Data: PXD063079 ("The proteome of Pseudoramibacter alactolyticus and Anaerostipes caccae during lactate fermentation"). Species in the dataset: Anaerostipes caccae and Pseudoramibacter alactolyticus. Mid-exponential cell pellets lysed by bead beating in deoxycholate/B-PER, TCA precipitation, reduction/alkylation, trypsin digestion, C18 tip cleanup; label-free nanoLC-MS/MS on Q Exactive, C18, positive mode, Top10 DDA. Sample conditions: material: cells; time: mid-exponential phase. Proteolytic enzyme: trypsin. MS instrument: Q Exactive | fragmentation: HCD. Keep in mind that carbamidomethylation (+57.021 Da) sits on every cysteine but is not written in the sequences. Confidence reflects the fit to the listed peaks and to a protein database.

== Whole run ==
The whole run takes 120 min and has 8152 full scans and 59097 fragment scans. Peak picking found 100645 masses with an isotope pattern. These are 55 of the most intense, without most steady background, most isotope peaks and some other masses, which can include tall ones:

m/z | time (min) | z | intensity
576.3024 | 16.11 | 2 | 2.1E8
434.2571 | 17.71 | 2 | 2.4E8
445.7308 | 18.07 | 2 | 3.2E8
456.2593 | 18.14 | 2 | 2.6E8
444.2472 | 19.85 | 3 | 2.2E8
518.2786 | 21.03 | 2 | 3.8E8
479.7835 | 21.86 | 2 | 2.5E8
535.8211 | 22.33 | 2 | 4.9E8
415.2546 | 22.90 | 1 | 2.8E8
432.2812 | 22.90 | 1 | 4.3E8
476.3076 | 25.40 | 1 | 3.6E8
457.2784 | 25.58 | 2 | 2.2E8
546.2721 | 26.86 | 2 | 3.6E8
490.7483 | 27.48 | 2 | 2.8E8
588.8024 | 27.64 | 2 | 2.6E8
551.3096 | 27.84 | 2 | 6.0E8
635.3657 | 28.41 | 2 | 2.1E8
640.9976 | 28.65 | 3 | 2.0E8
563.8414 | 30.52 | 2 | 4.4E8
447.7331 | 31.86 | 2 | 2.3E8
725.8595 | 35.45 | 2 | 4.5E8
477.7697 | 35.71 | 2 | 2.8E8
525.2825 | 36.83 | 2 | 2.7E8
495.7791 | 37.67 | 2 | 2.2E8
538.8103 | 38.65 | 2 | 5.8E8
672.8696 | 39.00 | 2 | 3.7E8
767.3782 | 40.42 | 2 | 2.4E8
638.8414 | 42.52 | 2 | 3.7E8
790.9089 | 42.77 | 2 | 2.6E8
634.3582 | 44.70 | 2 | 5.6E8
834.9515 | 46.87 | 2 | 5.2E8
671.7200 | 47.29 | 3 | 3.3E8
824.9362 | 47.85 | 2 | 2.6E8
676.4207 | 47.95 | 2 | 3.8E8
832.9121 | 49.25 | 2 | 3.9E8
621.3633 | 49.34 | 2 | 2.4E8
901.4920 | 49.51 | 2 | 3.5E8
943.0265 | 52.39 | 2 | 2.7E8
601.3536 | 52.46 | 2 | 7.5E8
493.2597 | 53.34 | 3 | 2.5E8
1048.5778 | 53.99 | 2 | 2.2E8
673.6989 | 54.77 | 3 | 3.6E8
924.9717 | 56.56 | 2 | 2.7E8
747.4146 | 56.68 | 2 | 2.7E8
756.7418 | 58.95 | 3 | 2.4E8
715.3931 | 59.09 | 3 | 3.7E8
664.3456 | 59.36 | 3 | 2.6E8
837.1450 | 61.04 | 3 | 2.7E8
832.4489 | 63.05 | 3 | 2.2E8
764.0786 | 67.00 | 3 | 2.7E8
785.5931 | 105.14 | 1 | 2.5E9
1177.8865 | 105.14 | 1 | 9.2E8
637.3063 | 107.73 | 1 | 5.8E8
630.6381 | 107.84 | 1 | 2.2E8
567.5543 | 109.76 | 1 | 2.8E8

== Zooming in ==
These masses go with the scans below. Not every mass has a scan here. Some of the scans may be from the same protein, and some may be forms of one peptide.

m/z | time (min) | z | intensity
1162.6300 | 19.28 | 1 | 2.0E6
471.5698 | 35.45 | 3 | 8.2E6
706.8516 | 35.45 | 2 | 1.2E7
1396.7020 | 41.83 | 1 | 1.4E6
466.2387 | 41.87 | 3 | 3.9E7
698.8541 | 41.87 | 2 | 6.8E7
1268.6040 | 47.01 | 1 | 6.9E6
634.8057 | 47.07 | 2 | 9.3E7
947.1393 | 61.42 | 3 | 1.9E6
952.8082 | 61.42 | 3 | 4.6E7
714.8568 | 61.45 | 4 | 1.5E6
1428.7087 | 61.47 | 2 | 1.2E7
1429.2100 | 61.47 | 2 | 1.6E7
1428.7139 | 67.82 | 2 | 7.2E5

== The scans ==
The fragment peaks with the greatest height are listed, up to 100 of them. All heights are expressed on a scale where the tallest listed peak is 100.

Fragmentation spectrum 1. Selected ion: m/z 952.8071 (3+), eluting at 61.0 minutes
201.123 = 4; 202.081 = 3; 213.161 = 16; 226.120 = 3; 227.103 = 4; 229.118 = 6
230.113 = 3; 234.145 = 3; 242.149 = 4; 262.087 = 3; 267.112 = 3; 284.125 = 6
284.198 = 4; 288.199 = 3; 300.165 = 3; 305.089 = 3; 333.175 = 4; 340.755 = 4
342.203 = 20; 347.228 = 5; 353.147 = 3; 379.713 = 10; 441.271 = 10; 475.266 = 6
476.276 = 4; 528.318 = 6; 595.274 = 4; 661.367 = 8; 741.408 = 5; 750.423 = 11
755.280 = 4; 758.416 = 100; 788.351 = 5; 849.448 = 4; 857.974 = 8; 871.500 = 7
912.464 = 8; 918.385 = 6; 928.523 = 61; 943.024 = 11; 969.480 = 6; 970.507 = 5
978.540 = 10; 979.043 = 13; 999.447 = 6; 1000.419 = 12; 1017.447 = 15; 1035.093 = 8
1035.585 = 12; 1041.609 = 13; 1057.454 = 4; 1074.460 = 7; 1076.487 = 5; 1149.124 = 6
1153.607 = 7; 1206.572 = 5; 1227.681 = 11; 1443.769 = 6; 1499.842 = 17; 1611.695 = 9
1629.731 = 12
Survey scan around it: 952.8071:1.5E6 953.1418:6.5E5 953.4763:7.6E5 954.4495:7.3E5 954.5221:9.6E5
Top candidate: QTTDGDTAQVGPEISEWLGIPSVSNVR
Probability correct: 0.90
Other candidates: nothing close
Protein: Electron transfer flavoprotein small subunit (ANACAC_01351, B0MCQ9, Anaerostipes caccae)
Fragment ions: int. IS = 201.123 | int. SN = 202.081 | int. PE = 227.103 | b2 = 230.113 | int. GPE = 284.125 | int. LGI = 284.198 | y7²⁺ = 379.713 | y4 = 475.266 | y6 = 661.367 | y7 = 758.416 | y8 = 871.500 | b9 = 918.385 | y9 = 928.523 | b10-H2O = 999.447 | b10-NH3 = 1000.419 | b10 = 1017.447 | y10 = 1041.609 | b11-NH3 = 1057.454 | b11 = 1074.460 | y11 = 1227.681 | y13 = 1443.769 | b16-H2O = 1611.695 | b16 = 1629.731

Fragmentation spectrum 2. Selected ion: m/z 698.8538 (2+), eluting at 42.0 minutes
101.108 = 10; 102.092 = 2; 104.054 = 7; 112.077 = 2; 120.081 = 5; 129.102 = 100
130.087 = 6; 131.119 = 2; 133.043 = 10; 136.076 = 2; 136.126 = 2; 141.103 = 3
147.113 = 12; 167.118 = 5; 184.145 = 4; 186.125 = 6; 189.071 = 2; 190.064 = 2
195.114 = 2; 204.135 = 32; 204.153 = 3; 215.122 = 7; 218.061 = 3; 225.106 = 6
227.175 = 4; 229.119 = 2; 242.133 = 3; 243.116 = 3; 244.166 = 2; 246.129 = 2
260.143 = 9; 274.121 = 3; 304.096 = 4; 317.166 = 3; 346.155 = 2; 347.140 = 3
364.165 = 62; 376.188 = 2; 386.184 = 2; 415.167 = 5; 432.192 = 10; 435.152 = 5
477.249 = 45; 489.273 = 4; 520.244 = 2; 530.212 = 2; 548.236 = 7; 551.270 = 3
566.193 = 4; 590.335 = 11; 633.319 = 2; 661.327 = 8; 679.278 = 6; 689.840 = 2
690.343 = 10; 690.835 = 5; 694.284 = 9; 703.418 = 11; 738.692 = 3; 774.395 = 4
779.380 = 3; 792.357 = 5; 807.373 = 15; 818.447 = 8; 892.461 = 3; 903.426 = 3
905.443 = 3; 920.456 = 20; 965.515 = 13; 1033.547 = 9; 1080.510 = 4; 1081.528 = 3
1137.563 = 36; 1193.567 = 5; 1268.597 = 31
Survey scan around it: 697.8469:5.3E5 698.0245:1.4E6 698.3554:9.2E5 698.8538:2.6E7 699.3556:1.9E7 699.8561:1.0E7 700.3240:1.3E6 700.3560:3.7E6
Top candidate: KMGDFDLILCGK
Probability correct: 0.99
Other candidates: nothing close
Protein: Electron transfer flavoprotein small subunit (ANACAC_01351, B0MCQ9, Anaerostipes caccae)
Fragment ions: a1 = 101.108 | immonium M = 104.054 | immonium F = 120.081 | y1-H2O = 129.102 | y1-NH3 = 130.087 | immonium C(cam) = 133.043 | y1 = 147.113 | y2-H2O = 186.125 | int. MG = 189.071 | int. CG-CO = 190.064 | y2 = 204.135 | int. CG = 218.061 | int. LI = 227.175 | int. DL = 229.119 | b2-H2O = 242.133 | b2-NH3 = 243.116 | int. LC-CO = 246.129 | b2 = 260.143 | int. LC = 274.121 | int. MGD = 304.096 | b3 = 317.166 | y3-H2O = 346.155 | y3-NH3 = 347.140 | y3 = 364.165 | int. FDL = 376.188 | b4-NH3 = 415.167 | b4 = 432.192 | int. GDFD = 435.152 | y4 = 477.249 | int. FDLI = 489.273 | y5 = 590.335 | p-NH3²⁺ = 690.343 | b6 = 694.284 | y6 = 703.418 | a7 = 779.380 | b7 = 807.373 | y7 = 818.447 | a8 = 892.461 | b8-NH3 = 903.426 | b8 = 920.456 | y8 = 965.515 | b9 = 1033.547 | y10 = 1137.563 | b10 = 1193.567 | y11 = 1268.597

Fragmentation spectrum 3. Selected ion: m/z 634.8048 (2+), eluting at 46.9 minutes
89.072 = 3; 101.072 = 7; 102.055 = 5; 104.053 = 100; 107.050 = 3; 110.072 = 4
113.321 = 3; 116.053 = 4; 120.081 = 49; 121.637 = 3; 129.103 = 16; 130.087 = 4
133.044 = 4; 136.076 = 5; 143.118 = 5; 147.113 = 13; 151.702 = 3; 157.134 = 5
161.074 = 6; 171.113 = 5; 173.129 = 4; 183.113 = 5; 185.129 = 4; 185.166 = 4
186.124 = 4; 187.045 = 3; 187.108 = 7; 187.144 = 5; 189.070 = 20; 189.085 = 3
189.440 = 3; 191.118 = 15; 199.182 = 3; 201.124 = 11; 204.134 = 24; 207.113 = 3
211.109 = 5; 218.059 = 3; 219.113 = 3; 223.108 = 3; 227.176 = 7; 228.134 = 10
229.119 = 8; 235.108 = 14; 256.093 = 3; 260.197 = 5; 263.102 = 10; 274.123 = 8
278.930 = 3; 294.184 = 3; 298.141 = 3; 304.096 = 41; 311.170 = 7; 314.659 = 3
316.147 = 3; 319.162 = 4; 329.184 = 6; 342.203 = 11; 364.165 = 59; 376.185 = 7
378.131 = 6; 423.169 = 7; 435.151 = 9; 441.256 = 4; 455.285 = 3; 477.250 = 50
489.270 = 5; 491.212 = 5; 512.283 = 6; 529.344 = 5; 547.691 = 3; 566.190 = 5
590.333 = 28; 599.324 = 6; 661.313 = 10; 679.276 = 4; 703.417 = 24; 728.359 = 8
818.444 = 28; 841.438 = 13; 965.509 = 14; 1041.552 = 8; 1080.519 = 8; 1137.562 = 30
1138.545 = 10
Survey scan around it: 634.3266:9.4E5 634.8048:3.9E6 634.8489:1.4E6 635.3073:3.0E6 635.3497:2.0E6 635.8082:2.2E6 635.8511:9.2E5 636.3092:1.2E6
Compared with scan 2, the neutral mass is about 128.10 Da lighter. The peaks in common include that scan's y2, y3, y4, y5, y6, y7, y8 and y10. Shifted by that mass: scan 2's b3 to 189.070 (b2 here), b4 to 304.096 (b3 here), b6 to 566.190 (b5 here), b7 to 679.276 (b6 here).
Top candidate: MGDFDLILCGK
Probability correct: 0.99
Other candidates: nothing close
Protein: Electron transfer flavoprotein small subunit (ANACAC_01351, B0MCQ9, Anaerostipes caccae)
Fragment ions: immonium M = 104.053 | immonium F = 120.081 | y1-H2O = 129.103 | y1-NH3 = 130.087 | immonium C(cam) = 133.044 | y1 = 147.113 | a2 = 161.074 | y2-H2O = 186.124 | y2-NH3 = 187.108 | b2 = 189.070 | int. LI-CO = 199.182 | int. DL-CO = 201.124 | y2 = 204.134 | int. CG = 218.059 | int. LI = 227.176 | int. DL = 229.119 | int. DF-CO = 235.108 | int. DF = 263.102 | int. LC = 274.123 | b3 = 304.096 | int. DLI = 342.203 | y3 = 364.165 | int. FDL = 376.185 | int. DFD = 378.131 | int. GDFD = 435.151 | int. DLIL = 455.285 | y4 = 477.250 | int. FDLI = 489.270 | int. DFDL = 491.212 | b5 = 566.190 | y5 = 590.333 | b6 = 679.276 | y6 = 703.417 | y7 = 818.444 | y8 = 965.509 | y10 = 1137.562

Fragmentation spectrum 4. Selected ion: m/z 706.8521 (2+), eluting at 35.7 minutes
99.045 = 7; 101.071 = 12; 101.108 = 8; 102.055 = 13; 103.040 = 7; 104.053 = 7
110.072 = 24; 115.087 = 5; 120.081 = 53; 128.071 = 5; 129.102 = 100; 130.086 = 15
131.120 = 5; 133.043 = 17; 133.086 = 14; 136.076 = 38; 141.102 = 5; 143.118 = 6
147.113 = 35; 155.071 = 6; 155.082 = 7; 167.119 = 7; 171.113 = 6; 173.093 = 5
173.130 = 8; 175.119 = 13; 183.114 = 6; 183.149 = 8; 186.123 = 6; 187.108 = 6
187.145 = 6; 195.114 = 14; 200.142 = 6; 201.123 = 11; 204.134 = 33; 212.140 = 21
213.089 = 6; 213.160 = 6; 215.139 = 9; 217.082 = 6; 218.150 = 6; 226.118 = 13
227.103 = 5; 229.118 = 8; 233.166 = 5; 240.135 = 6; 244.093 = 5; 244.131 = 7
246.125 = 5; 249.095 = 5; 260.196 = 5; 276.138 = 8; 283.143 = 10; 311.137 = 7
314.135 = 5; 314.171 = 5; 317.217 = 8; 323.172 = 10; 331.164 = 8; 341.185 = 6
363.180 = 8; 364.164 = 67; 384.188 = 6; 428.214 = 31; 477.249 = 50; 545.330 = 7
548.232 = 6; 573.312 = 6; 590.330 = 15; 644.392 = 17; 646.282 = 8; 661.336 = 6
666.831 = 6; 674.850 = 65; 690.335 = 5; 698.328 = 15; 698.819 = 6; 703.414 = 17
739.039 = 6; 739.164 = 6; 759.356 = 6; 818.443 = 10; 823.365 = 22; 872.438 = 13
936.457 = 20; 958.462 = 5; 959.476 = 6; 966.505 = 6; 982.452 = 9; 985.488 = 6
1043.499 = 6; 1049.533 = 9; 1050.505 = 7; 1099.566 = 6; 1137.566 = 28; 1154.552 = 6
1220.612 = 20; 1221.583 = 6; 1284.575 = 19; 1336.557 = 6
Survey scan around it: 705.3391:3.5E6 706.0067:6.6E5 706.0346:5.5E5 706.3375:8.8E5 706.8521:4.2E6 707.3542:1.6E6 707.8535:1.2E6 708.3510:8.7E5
Compared with scan 2, the neutral mass is about 16.00 Da heavier. Recurring here: that scan's y1, y2, y3, y4, y5, y6, y7 and y10. Moved by the same mass: that scan's b2 to 276.138, b7 to 823.365, b8 to 936.457, b9 to 1049.533.
Top candidate: KM(+15.99)GDFDLILCGK
Probability correct: 0.99
Other candidates: nothing close
Protein: Electron transfer flavoprotein small subunit (ANACAC_01351, B0MCQ9, Anaerostipes caccae)
Fragment ions: a1 = 101.108 | immonium M = 104.053 | immonium F = 120.081 | y1-H2O = 129.102 | y1-NH3 = 130.086 | immonium C(cam) = 133.043 | y1 = 147.113 | y2-H2O = 186.123 | y2-NH3 = 187.108 | y2 = 204.134 | b2-CH4SO = 212.140 | b2 = 276.138 | y3 = 364.164 | b4-CH4SO = 384.188 | y4 = 477.249 | y5-NH3 = 573.312 | y5 = 590.330 | b6-CH4SO = 646.282 | p-CH4SO²⁺ = 674.850 | p-NH3²⁺ = 698.328 | y6 = 703.414 | y7 = 818.443 | b7 = 823.365 | b8 = 936.457 | b9 = 1049.533 | y10 = 1137.566

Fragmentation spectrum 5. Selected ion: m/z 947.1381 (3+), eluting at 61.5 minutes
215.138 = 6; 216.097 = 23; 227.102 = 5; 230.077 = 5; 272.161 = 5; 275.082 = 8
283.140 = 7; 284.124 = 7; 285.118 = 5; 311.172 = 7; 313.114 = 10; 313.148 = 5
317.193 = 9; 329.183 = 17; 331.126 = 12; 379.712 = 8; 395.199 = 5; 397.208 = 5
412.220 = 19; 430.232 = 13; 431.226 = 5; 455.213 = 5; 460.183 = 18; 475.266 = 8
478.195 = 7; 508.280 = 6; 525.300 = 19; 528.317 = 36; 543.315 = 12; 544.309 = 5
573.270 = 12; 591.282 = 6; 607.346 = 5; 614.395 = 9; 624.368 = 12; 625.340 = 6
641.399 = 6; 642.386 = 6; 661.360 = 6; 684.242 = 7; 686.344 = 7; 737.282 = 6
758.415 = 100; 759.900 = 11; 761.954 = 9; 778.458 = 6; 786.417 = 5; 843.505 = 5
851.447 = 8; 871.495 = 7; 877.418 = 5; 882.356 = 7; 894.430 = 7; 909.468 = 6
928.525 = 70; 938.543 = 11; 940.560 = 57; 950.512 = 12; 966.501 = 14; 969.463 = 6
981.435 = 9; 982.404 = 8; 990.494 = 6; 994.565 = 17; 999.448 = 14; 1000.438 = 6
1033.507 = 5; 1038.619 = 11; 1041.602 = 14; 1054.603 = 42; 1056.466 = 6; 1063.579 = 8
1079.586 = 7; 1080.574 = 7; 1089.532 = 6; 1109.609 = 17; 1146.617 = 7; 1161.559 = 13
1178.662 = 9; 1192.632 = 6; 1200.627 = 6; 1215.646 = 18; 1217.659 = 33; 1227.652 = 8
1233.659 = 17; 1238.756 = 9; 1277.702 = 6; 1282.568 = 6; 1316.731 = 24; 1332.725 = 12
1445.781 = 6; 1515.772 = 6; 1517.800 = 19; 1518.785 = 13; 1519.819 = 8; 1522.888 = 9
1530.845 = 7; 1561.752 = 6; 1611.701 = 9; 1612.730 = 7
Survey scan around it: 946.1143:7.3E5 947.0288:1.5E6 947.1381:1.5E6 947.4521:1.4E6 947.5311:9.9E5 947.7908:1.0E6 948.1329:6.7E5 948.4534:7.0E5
Against scan 1, this peptide measures about 17.01 Da lighter. The peaks in common include scan 1's y4, y6, y7, y7²⁺, y8, y9 and y10. Moved by the same mass: scan 1's b10 to 1000.438.
Top candidate: (-17.03)-QTTDGDTAQVGPEISEWLGIPSVSNVR
Probability correct: 0.90
Other candidates: nothing close
Protein: Electron transfer flavoprotein small subunit (ANACAC_01351, B0MCQ9, Anaerostipes caccae)
Fragment ions: y7²⁺ = 379.712 | y4 = 475.266 | y6 = 661.360 | b7-H2O = 684.242 | y7 = 758.415 | y8 = 871.495 | y9 = 928.525 | b10-H2O = 982.404 | b10 = 1000.438 | y10 = 1041.602

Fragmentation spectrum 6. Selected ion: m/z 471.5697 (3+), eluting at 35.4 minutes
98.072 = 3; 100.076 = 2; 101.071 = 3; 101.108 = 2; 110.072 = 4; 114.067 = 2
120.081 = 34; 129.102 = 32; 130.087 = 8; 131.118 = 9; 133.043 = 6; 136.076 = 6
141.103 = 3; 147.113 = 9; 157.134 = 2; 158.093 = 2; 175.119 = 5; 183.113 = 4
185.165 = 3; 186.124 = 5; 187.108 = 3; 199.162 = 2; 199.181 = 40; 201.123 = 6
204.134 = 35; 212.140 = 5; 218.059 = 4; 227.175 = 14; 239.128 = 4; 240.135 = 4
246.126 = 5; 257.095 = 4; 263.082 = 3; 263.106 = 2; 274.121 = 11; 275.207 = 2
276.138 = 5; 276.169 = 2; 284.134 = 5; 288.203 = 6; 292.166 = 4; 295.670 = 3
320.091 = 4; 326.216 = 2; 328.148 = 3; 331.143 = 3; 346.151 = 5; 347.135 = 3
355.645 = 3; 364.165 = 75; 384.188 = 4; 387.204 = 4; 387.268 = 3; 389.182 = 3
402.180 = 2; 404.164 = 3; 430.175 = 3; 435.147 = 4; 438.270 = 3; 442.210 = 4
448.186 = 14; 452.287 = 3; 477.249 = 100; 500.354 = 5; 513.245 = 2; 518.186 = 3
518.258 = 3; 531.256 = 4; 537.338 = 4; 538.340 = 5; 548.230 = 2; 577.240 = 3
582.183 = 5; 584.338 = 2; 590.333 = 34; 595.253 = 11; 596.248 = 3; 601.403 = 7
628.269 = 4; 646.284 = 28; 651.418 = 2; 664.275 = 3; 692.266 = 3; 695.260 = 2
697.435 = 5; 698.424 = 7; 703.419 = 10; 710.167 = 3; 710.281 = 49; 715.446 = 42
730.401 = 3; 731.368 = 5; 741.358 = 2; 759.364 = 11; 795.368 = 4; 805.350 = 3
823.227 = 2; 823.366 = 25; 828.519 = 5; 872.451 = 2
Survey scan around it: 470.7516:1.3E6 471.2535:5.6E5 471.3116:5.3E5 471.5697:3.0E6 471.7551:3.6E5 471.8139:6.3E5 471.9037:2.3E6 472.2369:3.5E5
The same neutral mass as scan 4, in a different charge state and at about the same time. Shared peaks include scan 4's b2, b7, y1, y2, y3, y4, y5 and y6.
Top candidate: KM(+15.99)GDFDLILCGK
Probability correct: 0.99
Other candidates: nothing close
Protein: Electron transfer flavoprotein small subunit (ANACAC_01351, B0MCQ9, Anaerostipes caccae)
Fragment ions: a1 = 101.108 | immonium F = 120.081 | y1-H2O = 129.102 | y1-NH3 = 130.087 | immonium C(cam) = 133.043 | y1 = 147.113 | y2-H2O = 186.124 | y2-NH3 = 187.108 | int. LI-CO = 199.181 | y2 = 204.134 | b2-CH4SO = 212.140 | int. CG = 218.059 | int. LI = 227.175 | y4²⁺ = 239.128 | int. LC-CO = 246.126 | int. LC = 274.121 | b2 = 276.138 | y5²⁺ = 295.670 | int. M(+15.99)GD = 320.091 | int. LCG = 331.143 | y3-H2O = 346.151 | y3-NH3 = 347.135 | b6²⁺ = 355.645 | y3 = 364.165 | b4-CH4SO = 384.188 | int. ILC = 387.204 | b4-H2O = 430.175 | b4 = 448.186 | y4 = 477.249 | b5-CH4SO = 531.256 | b5-H2O = 577.240 | y5 = 590.333 | b5 = 595.253 | b6-CH4SO = 646.284 | b6-H2O = 692.266 | y6 = 703.419 | b6 = 710.281 | b7-CH4SO = 759.364 | a7 = 795.368 | b7-H2O = 805.350 | b7 = 823.366 | b8-CH4SO = 872.451

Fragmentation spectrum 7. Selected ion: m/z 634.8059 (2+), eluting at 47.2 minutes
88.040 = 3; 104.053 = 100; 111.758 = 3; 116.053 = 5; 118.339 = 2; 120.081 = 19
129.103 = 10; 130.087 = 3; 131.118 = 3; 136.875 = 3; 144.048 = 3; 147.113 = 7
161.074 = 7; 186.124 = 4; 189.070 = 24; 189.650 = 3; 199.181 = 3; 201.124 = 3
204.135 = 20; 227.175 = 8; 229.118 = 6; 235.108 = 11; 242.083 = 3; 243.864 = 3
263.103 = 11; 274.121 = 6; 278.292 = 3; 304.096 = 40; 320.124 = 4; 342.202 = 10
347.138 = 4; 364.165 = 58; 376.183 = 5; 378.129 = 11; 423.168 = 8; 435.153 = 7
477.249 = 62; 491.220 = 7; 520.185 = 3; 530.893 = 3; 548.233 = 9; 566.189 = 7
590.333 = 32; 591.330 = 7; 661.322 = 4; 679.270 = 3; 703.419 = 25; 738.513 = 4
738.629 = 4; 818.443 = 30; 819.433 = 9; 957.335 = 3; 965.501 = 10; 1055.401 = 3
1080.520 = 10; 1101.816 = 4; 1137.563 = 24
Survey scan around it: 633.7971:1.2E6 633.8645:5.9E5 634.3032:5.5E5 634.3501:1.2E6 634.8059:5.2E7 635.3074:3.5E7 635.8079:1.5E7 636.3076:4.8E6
Same precursor as scan 3 and at about the same time. The peaks in common include scan 3's y2, y3, y4, y5, y6, y7, y8 and y10.
Top candidate: MGDFDLILCGK
Probability correct: 0.99
Other candidates: nothing close
Protein: Electron transfer flavoprotein small subunit (ANACAC_01351, B0MCQ9, Anaerostipes caccae)
Fragment ions: immonium D = 88.040 | immonium M = 104.053 | immonium F = 120.081 | y1-H2O = 129.103 | y1-NH3 = 130.087 | y1 = 147.113 | a2 = 161.074 | y2-H2O = 186.124 | b2 = 189.070 | int. LI-CO = 199.181 | int. DL-CO = 201.124 | y2 = 204.135 | int. LI = 227.175 | int. DL = 229.118 | int. DF-CO = 235.108 | int. DF = 263.103 | int. LC = 274.121 | b3 = 304.096 | int. GDF = 320.124 | int. DLI = 342.202 | y3-NH3 = 347.138 | y3 = 364.165 | int. DFD = 378.129 | int. GDFD = 435.153 | y4 = 477.249 | b5 = 566.189 | y5 = 590.333 | b6 = 679.270 | y6 = 703.419 | y7 = 818.443 | y8 = 965.501 | y10 = 1137.563

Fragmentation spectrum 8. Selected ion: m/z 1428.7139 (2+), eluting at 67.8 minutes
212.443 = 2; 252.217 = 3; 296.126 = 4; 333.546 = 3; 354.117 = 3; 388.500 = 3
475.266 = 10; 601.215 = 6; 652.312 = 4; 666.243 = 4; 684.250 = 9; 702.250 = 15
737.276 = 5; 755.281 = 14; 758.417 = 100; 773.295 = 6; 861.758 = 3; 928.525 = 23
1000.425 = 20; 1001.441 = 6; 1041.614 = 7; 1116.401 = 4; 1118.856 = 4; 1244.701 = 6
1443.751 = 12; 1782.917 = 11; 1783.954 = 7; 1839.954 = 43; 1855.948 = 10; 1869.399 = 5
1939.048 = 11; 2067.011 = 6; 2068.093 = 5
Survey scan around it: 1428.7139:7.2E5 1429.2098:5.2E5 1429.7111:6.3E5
Same neutral mass as scan 1, in a different charge state, but 7 min later. Shared peaks include scan 1's y4, y7, y9, y10 and y13.
Top candidate: QTTDGDTAQVGPEISEWLGIPSVSNVR
Probability correct: 0.90
Other candidates: nothing close
Protein: Electron transfer flavoprotein small subunit (ANACAC_01351, B0MCQ9, Anaerostipes caccae)
Fragment ions: y4 = 475.266 | b6-NH3 = 601.215 | b7-NH3 = 702.250 | y7 = 758.417 | b8-NH3 = 773.295 | y9 = 928.525 | b10-NH3 = 1000.425 | y10 = 1041.614 | y13 = 1443.751 | y16 = 1782.917 | y17 = 1839.954 | y18 = 1939.048

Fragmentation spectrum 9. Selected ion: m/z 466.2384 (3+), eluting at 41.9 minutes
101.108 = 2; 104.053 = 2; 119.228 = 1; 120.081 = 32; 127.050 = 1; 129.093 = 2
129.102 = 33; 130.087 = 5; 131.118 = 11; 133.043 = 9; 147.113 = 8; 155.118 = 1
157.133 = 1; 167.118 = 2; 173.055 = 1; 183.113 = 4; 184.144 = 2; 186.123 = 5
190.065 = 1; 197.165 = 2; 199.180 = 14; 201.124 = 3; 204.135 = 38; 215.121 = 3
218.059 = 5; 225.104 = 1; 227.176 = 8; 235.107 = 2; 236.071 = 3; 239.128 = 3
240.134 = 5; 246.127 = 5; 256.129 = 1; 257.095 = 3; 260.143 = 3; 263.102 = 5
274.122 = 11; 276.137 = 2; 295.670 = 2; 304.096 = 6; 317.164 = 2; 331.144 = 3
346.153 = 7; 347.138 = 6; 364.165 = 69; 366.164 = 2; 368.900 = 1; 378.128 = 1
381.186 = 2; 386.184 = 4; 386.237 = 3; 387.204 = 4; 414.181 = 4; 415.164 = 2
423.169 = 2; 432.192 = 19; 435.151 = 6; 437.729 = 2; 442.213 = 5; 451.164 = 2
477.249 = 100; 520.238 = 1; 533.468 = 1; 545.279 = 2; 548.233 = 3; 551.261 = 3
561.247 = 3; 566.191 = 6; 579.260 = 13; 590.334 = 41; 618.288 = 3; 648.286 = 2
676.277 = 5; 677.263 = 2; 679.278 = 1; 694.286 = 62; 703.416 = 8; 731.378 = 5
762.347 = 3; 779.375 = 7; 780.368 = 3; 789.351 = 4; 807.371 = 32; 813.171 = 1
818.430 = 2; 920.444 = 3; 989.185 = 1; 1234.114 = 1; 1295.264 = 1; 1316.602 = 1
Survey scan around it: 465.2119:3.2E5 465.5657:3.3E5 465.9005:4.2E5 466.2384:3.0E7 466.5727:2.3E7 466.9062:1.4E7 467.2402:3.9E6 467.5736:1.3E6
The same neutral mass as scan 2, at another charge and at about the same time. The peaks in common include that scan's b6, b7, y1, y2, y3, y4, y5 and y6.
Top candidate: KMGDFDLILCGK
Probability correct: 0.99
Other candidates: nothing close
Protein: Electron transfer flavoprotein small subunit (ANACAC_01351, B0MCQ9, Anaerostipes caccae)
Fragment ions: a1 = 101.108 | immonium M = 104.053 | immonium F = 120.081 | y1-H2O = 129.102 | y1-NH3 = 130.087 | immonium C(cam) = 133.043 | y1 = 147.113 | int. GD = 173.055 | y2-H2O = 186.123 | int. CG-CO = 190.065 | int. LI-CO = 199.180 | y2 = 204.135 | int. CG = 218.059 | int. LI = 227.176 | int. DF-CO = 235.107 | y4²⁺ = 239.128 | int. LC-CO = 246.127 | b2 = 260.143 | int. DF = 263.102 | int. LC = 274.122 | y5²⁺ = 295.670 | int. MGD = 304.096 | b3 = 317.164 | int. LCG = 331.144 | y3-H2O = 346.153 | y3-NH3 = 347.138 | y3 = 364.165 | int. DFD = 378.128 | int. ILC = 387.204 | b4-H2O = 414.181 | b4-NH3 = 415.164 | b4 = 432.192 | int. GDFD = 435.151 | int. MGDF = 451.164 | y4 = 477.249 | a5 = 551.261 | b5-H2O = 561.247 | b5 = 579.260 | y5 = 590.334 | b6-H2O = 676.277 | b6-NH3 = 677.263 | b6 = 694.286 | y6 = 703.416 | a7 = 779.375 | b7 = 807.371

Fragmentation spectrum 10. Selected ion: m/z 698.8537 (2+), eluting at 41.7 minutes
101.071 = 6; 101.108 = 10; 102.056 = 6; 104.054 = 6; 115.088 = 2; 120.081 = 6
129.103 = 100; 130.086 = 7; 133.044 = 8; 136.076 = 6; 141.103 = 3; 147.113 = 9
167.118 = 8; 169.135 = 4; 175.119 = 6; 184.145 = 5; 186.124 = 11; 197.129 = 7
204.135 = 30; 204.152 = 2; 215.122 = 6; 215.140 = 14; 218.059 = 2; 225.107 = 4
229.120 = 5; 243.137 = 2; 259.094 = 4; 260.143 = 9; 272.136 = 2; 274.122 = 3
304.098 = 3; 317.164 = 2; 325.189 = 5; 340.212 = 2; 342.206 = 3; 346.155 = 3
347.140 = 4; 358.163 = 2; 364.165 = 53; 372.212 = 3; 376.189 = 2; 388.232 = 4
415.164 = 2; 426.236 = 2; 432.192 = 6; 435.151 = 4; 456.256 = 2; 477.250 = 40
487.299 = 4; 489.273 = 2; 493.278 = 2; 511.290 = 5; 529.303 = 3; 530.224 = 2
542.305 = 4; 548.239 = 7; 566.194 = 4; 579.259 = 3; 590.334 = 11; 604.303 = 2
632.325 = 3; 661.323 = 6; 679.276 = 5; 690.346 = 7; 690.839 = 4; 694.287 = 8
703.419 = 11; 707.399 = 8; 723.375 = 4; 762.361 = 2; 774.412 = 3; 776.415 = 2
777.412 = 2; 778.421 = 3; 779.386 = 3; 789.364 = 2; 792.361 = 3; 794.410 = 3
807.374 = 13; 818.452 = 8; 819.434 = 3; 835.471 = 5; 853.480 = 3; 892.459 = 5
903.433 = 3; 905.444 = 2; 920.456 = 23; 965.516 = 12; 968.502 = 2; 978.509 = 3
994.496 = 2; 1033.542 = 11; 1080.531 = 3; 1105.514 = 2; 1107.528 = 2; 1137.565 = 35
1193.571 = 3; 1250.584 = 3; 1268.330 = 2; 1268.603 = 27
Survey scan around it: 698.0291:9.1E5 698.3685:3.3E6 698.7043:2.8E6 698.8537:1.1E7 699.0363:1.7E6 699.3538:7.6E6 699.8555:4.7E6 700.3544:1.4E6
Same precursor as scan 2 and at about the same time. Shared peaks include scan 2's y3, y4, y5, y6, y7, y8, y10 and y11.
Top candidate: KMGDFDLILCGK
Probability correct: 0.99
Other candidates: nothing close
Protein: Electron transfer flavoprotein small subunit (ANACAC_01351, B0MCQ9, Anaerostipes caccae)
Fragment ions: a1 = 101.108 | immonium M = 104.054 | immonium F = 120.081 | y1-H2O = 129.103 | y1-NH3 = 130.086 | immonium C(cam) = 133.044 | y1 = 147.113 | y2-H2O = 186.124 | y2 = 204.135 | int. CG = 218.059 | int. DL = 229.120 | b2 = 260.143 | int. LC = 274.122 | int. MGD = 304.098 | b3 = 317.164 | int. DLI = 342.206 | y3-H2O = 346.155 | y3-NH3 = 347.140 | y3 = 364.165 | int. FDL = 376.189 | b4-NH3 = 415.164 | b4 = 432.192 | int. GDFD = 435.151 | y4 = 477.250 | int. FDLI = 489.273 | b5 = 579.259 | y5 = 590.334 | p-NH3²⁺ = 690.346 | b6 = 694.287 | y6 = 703.419 | b7-H2O = 789.364 | b7 = 807.374 | y7 = 818.452 | a8 = 892.459 | b8-NH3 = 903.433 | b8 = 920.456 | y8 = 965.516 | b9 = 1033.542 | y9 = 1080.531 | y10 = 1137.565 | b10 = 1193.571 | b11 = 1250.584 | y11 = 1268.603

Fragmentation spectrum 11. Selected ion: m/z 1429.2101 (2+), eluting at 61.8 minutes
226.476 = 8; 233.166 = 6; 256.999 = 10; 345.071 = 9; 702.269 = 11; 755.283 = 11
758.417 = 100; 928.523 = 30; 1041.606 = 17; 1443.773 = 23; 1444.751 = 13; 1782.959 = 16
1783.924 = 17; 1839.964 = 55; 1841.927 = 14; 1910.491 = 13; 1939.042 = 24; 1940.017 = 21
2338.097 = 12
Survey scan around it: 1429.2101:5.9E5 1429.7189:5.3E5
Top candidate: QTTDGDTAQVGPEISEWLGIPSVSNVR selected as M+1
Probability correct: 0.90
Other candidates: nothing close
Protein: Electron transfer flavoprotein small subunit (ANACAC_01351, B0MCQ9, Anaerostipes caccae)
Fragment ions: y7 = 758.417 | y9 = 928.523 | y10 = 1041.606 | y13 = 1443.773 | y16 = 1782.959 | y17 = 1839.964 | y18 = 1939.042

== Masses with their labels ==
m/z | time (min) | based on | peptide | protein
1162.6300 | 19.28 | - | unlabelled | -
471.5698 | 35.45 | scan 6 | KM(+15.99)GDFDLILCGK | Electron transfer flavoprotein small subunit (B0MCQ9)
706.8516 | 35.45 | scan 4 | KM(+15.99)GDFDLILCGK | Electron transfer flavoprotein small subunit (B0MCQ9)
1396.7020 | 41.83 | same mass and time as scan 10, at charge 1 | KMGDFDLILCGK | Electron transfer flavoprotein small subunit (B0MCQ9)
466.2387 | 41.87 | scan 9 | KMGDFDLILCGK | Electron transfer flavoprotein small subunit (B0MCQ9)
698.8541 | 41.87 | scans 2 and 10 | KMGDFDLILCGK | Electron transfer flavoprotein small subunit (B0MCQ9)
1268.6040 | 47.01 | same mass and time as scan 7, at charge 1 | MGDFDLILCGK | Electron transfer flavoprotein small subunit (B0MCQ9)
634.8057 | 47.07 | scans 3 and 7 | MGDFDLILCGK | Electron transfer flavoprotein small subunit (B0MCQ9)
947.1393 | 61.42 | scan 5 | (-17.03)-QTTDGDTAQVGPEISEWLGIPSVSNVR | Electron transfer flavoprotein small subunit (B0MCQ9)
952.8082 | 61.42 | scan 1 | QTTDGDTAQVGPEISEWLGIPSVSNVR | Electron transfer flavoprotein small subunit (B0MCQ9)
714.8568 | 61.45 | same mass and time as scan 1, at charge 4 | QTTDGDTAQVGPEISEWLGIPSVSNVR | Electron transfer flavoprotein small subunit (B0MCQ9)
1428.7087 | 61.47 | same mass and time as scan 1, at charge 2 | QTTDGDTAQVGPEISEWLGIPSVSNVR | Electron transfer flavoprotein small subunit (B0MCQ9)
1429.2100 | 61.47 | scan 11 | QTTDGDTAQVGPEISEWLGIPSVSNVR selected as M+1 | Electron transfer flavoprotein small subunit (B0MCQ9)
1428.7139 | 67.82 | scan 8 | QTTDGDTAQVGPEISEWLGIPSVSNVR | Electron transfer flavoprotein small subunit (B0MCQ9)

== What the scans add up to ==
- Scans 1, 2, 3, 4, 5, 6, 7, 8, 9, 10 and 11: 3 peptides of Electron transfer flavoprotein small subunit (ANACAC_01351, B0MCQ9, Anaerostipes caccae). These scans cover residues 131-169 of its 286 residues.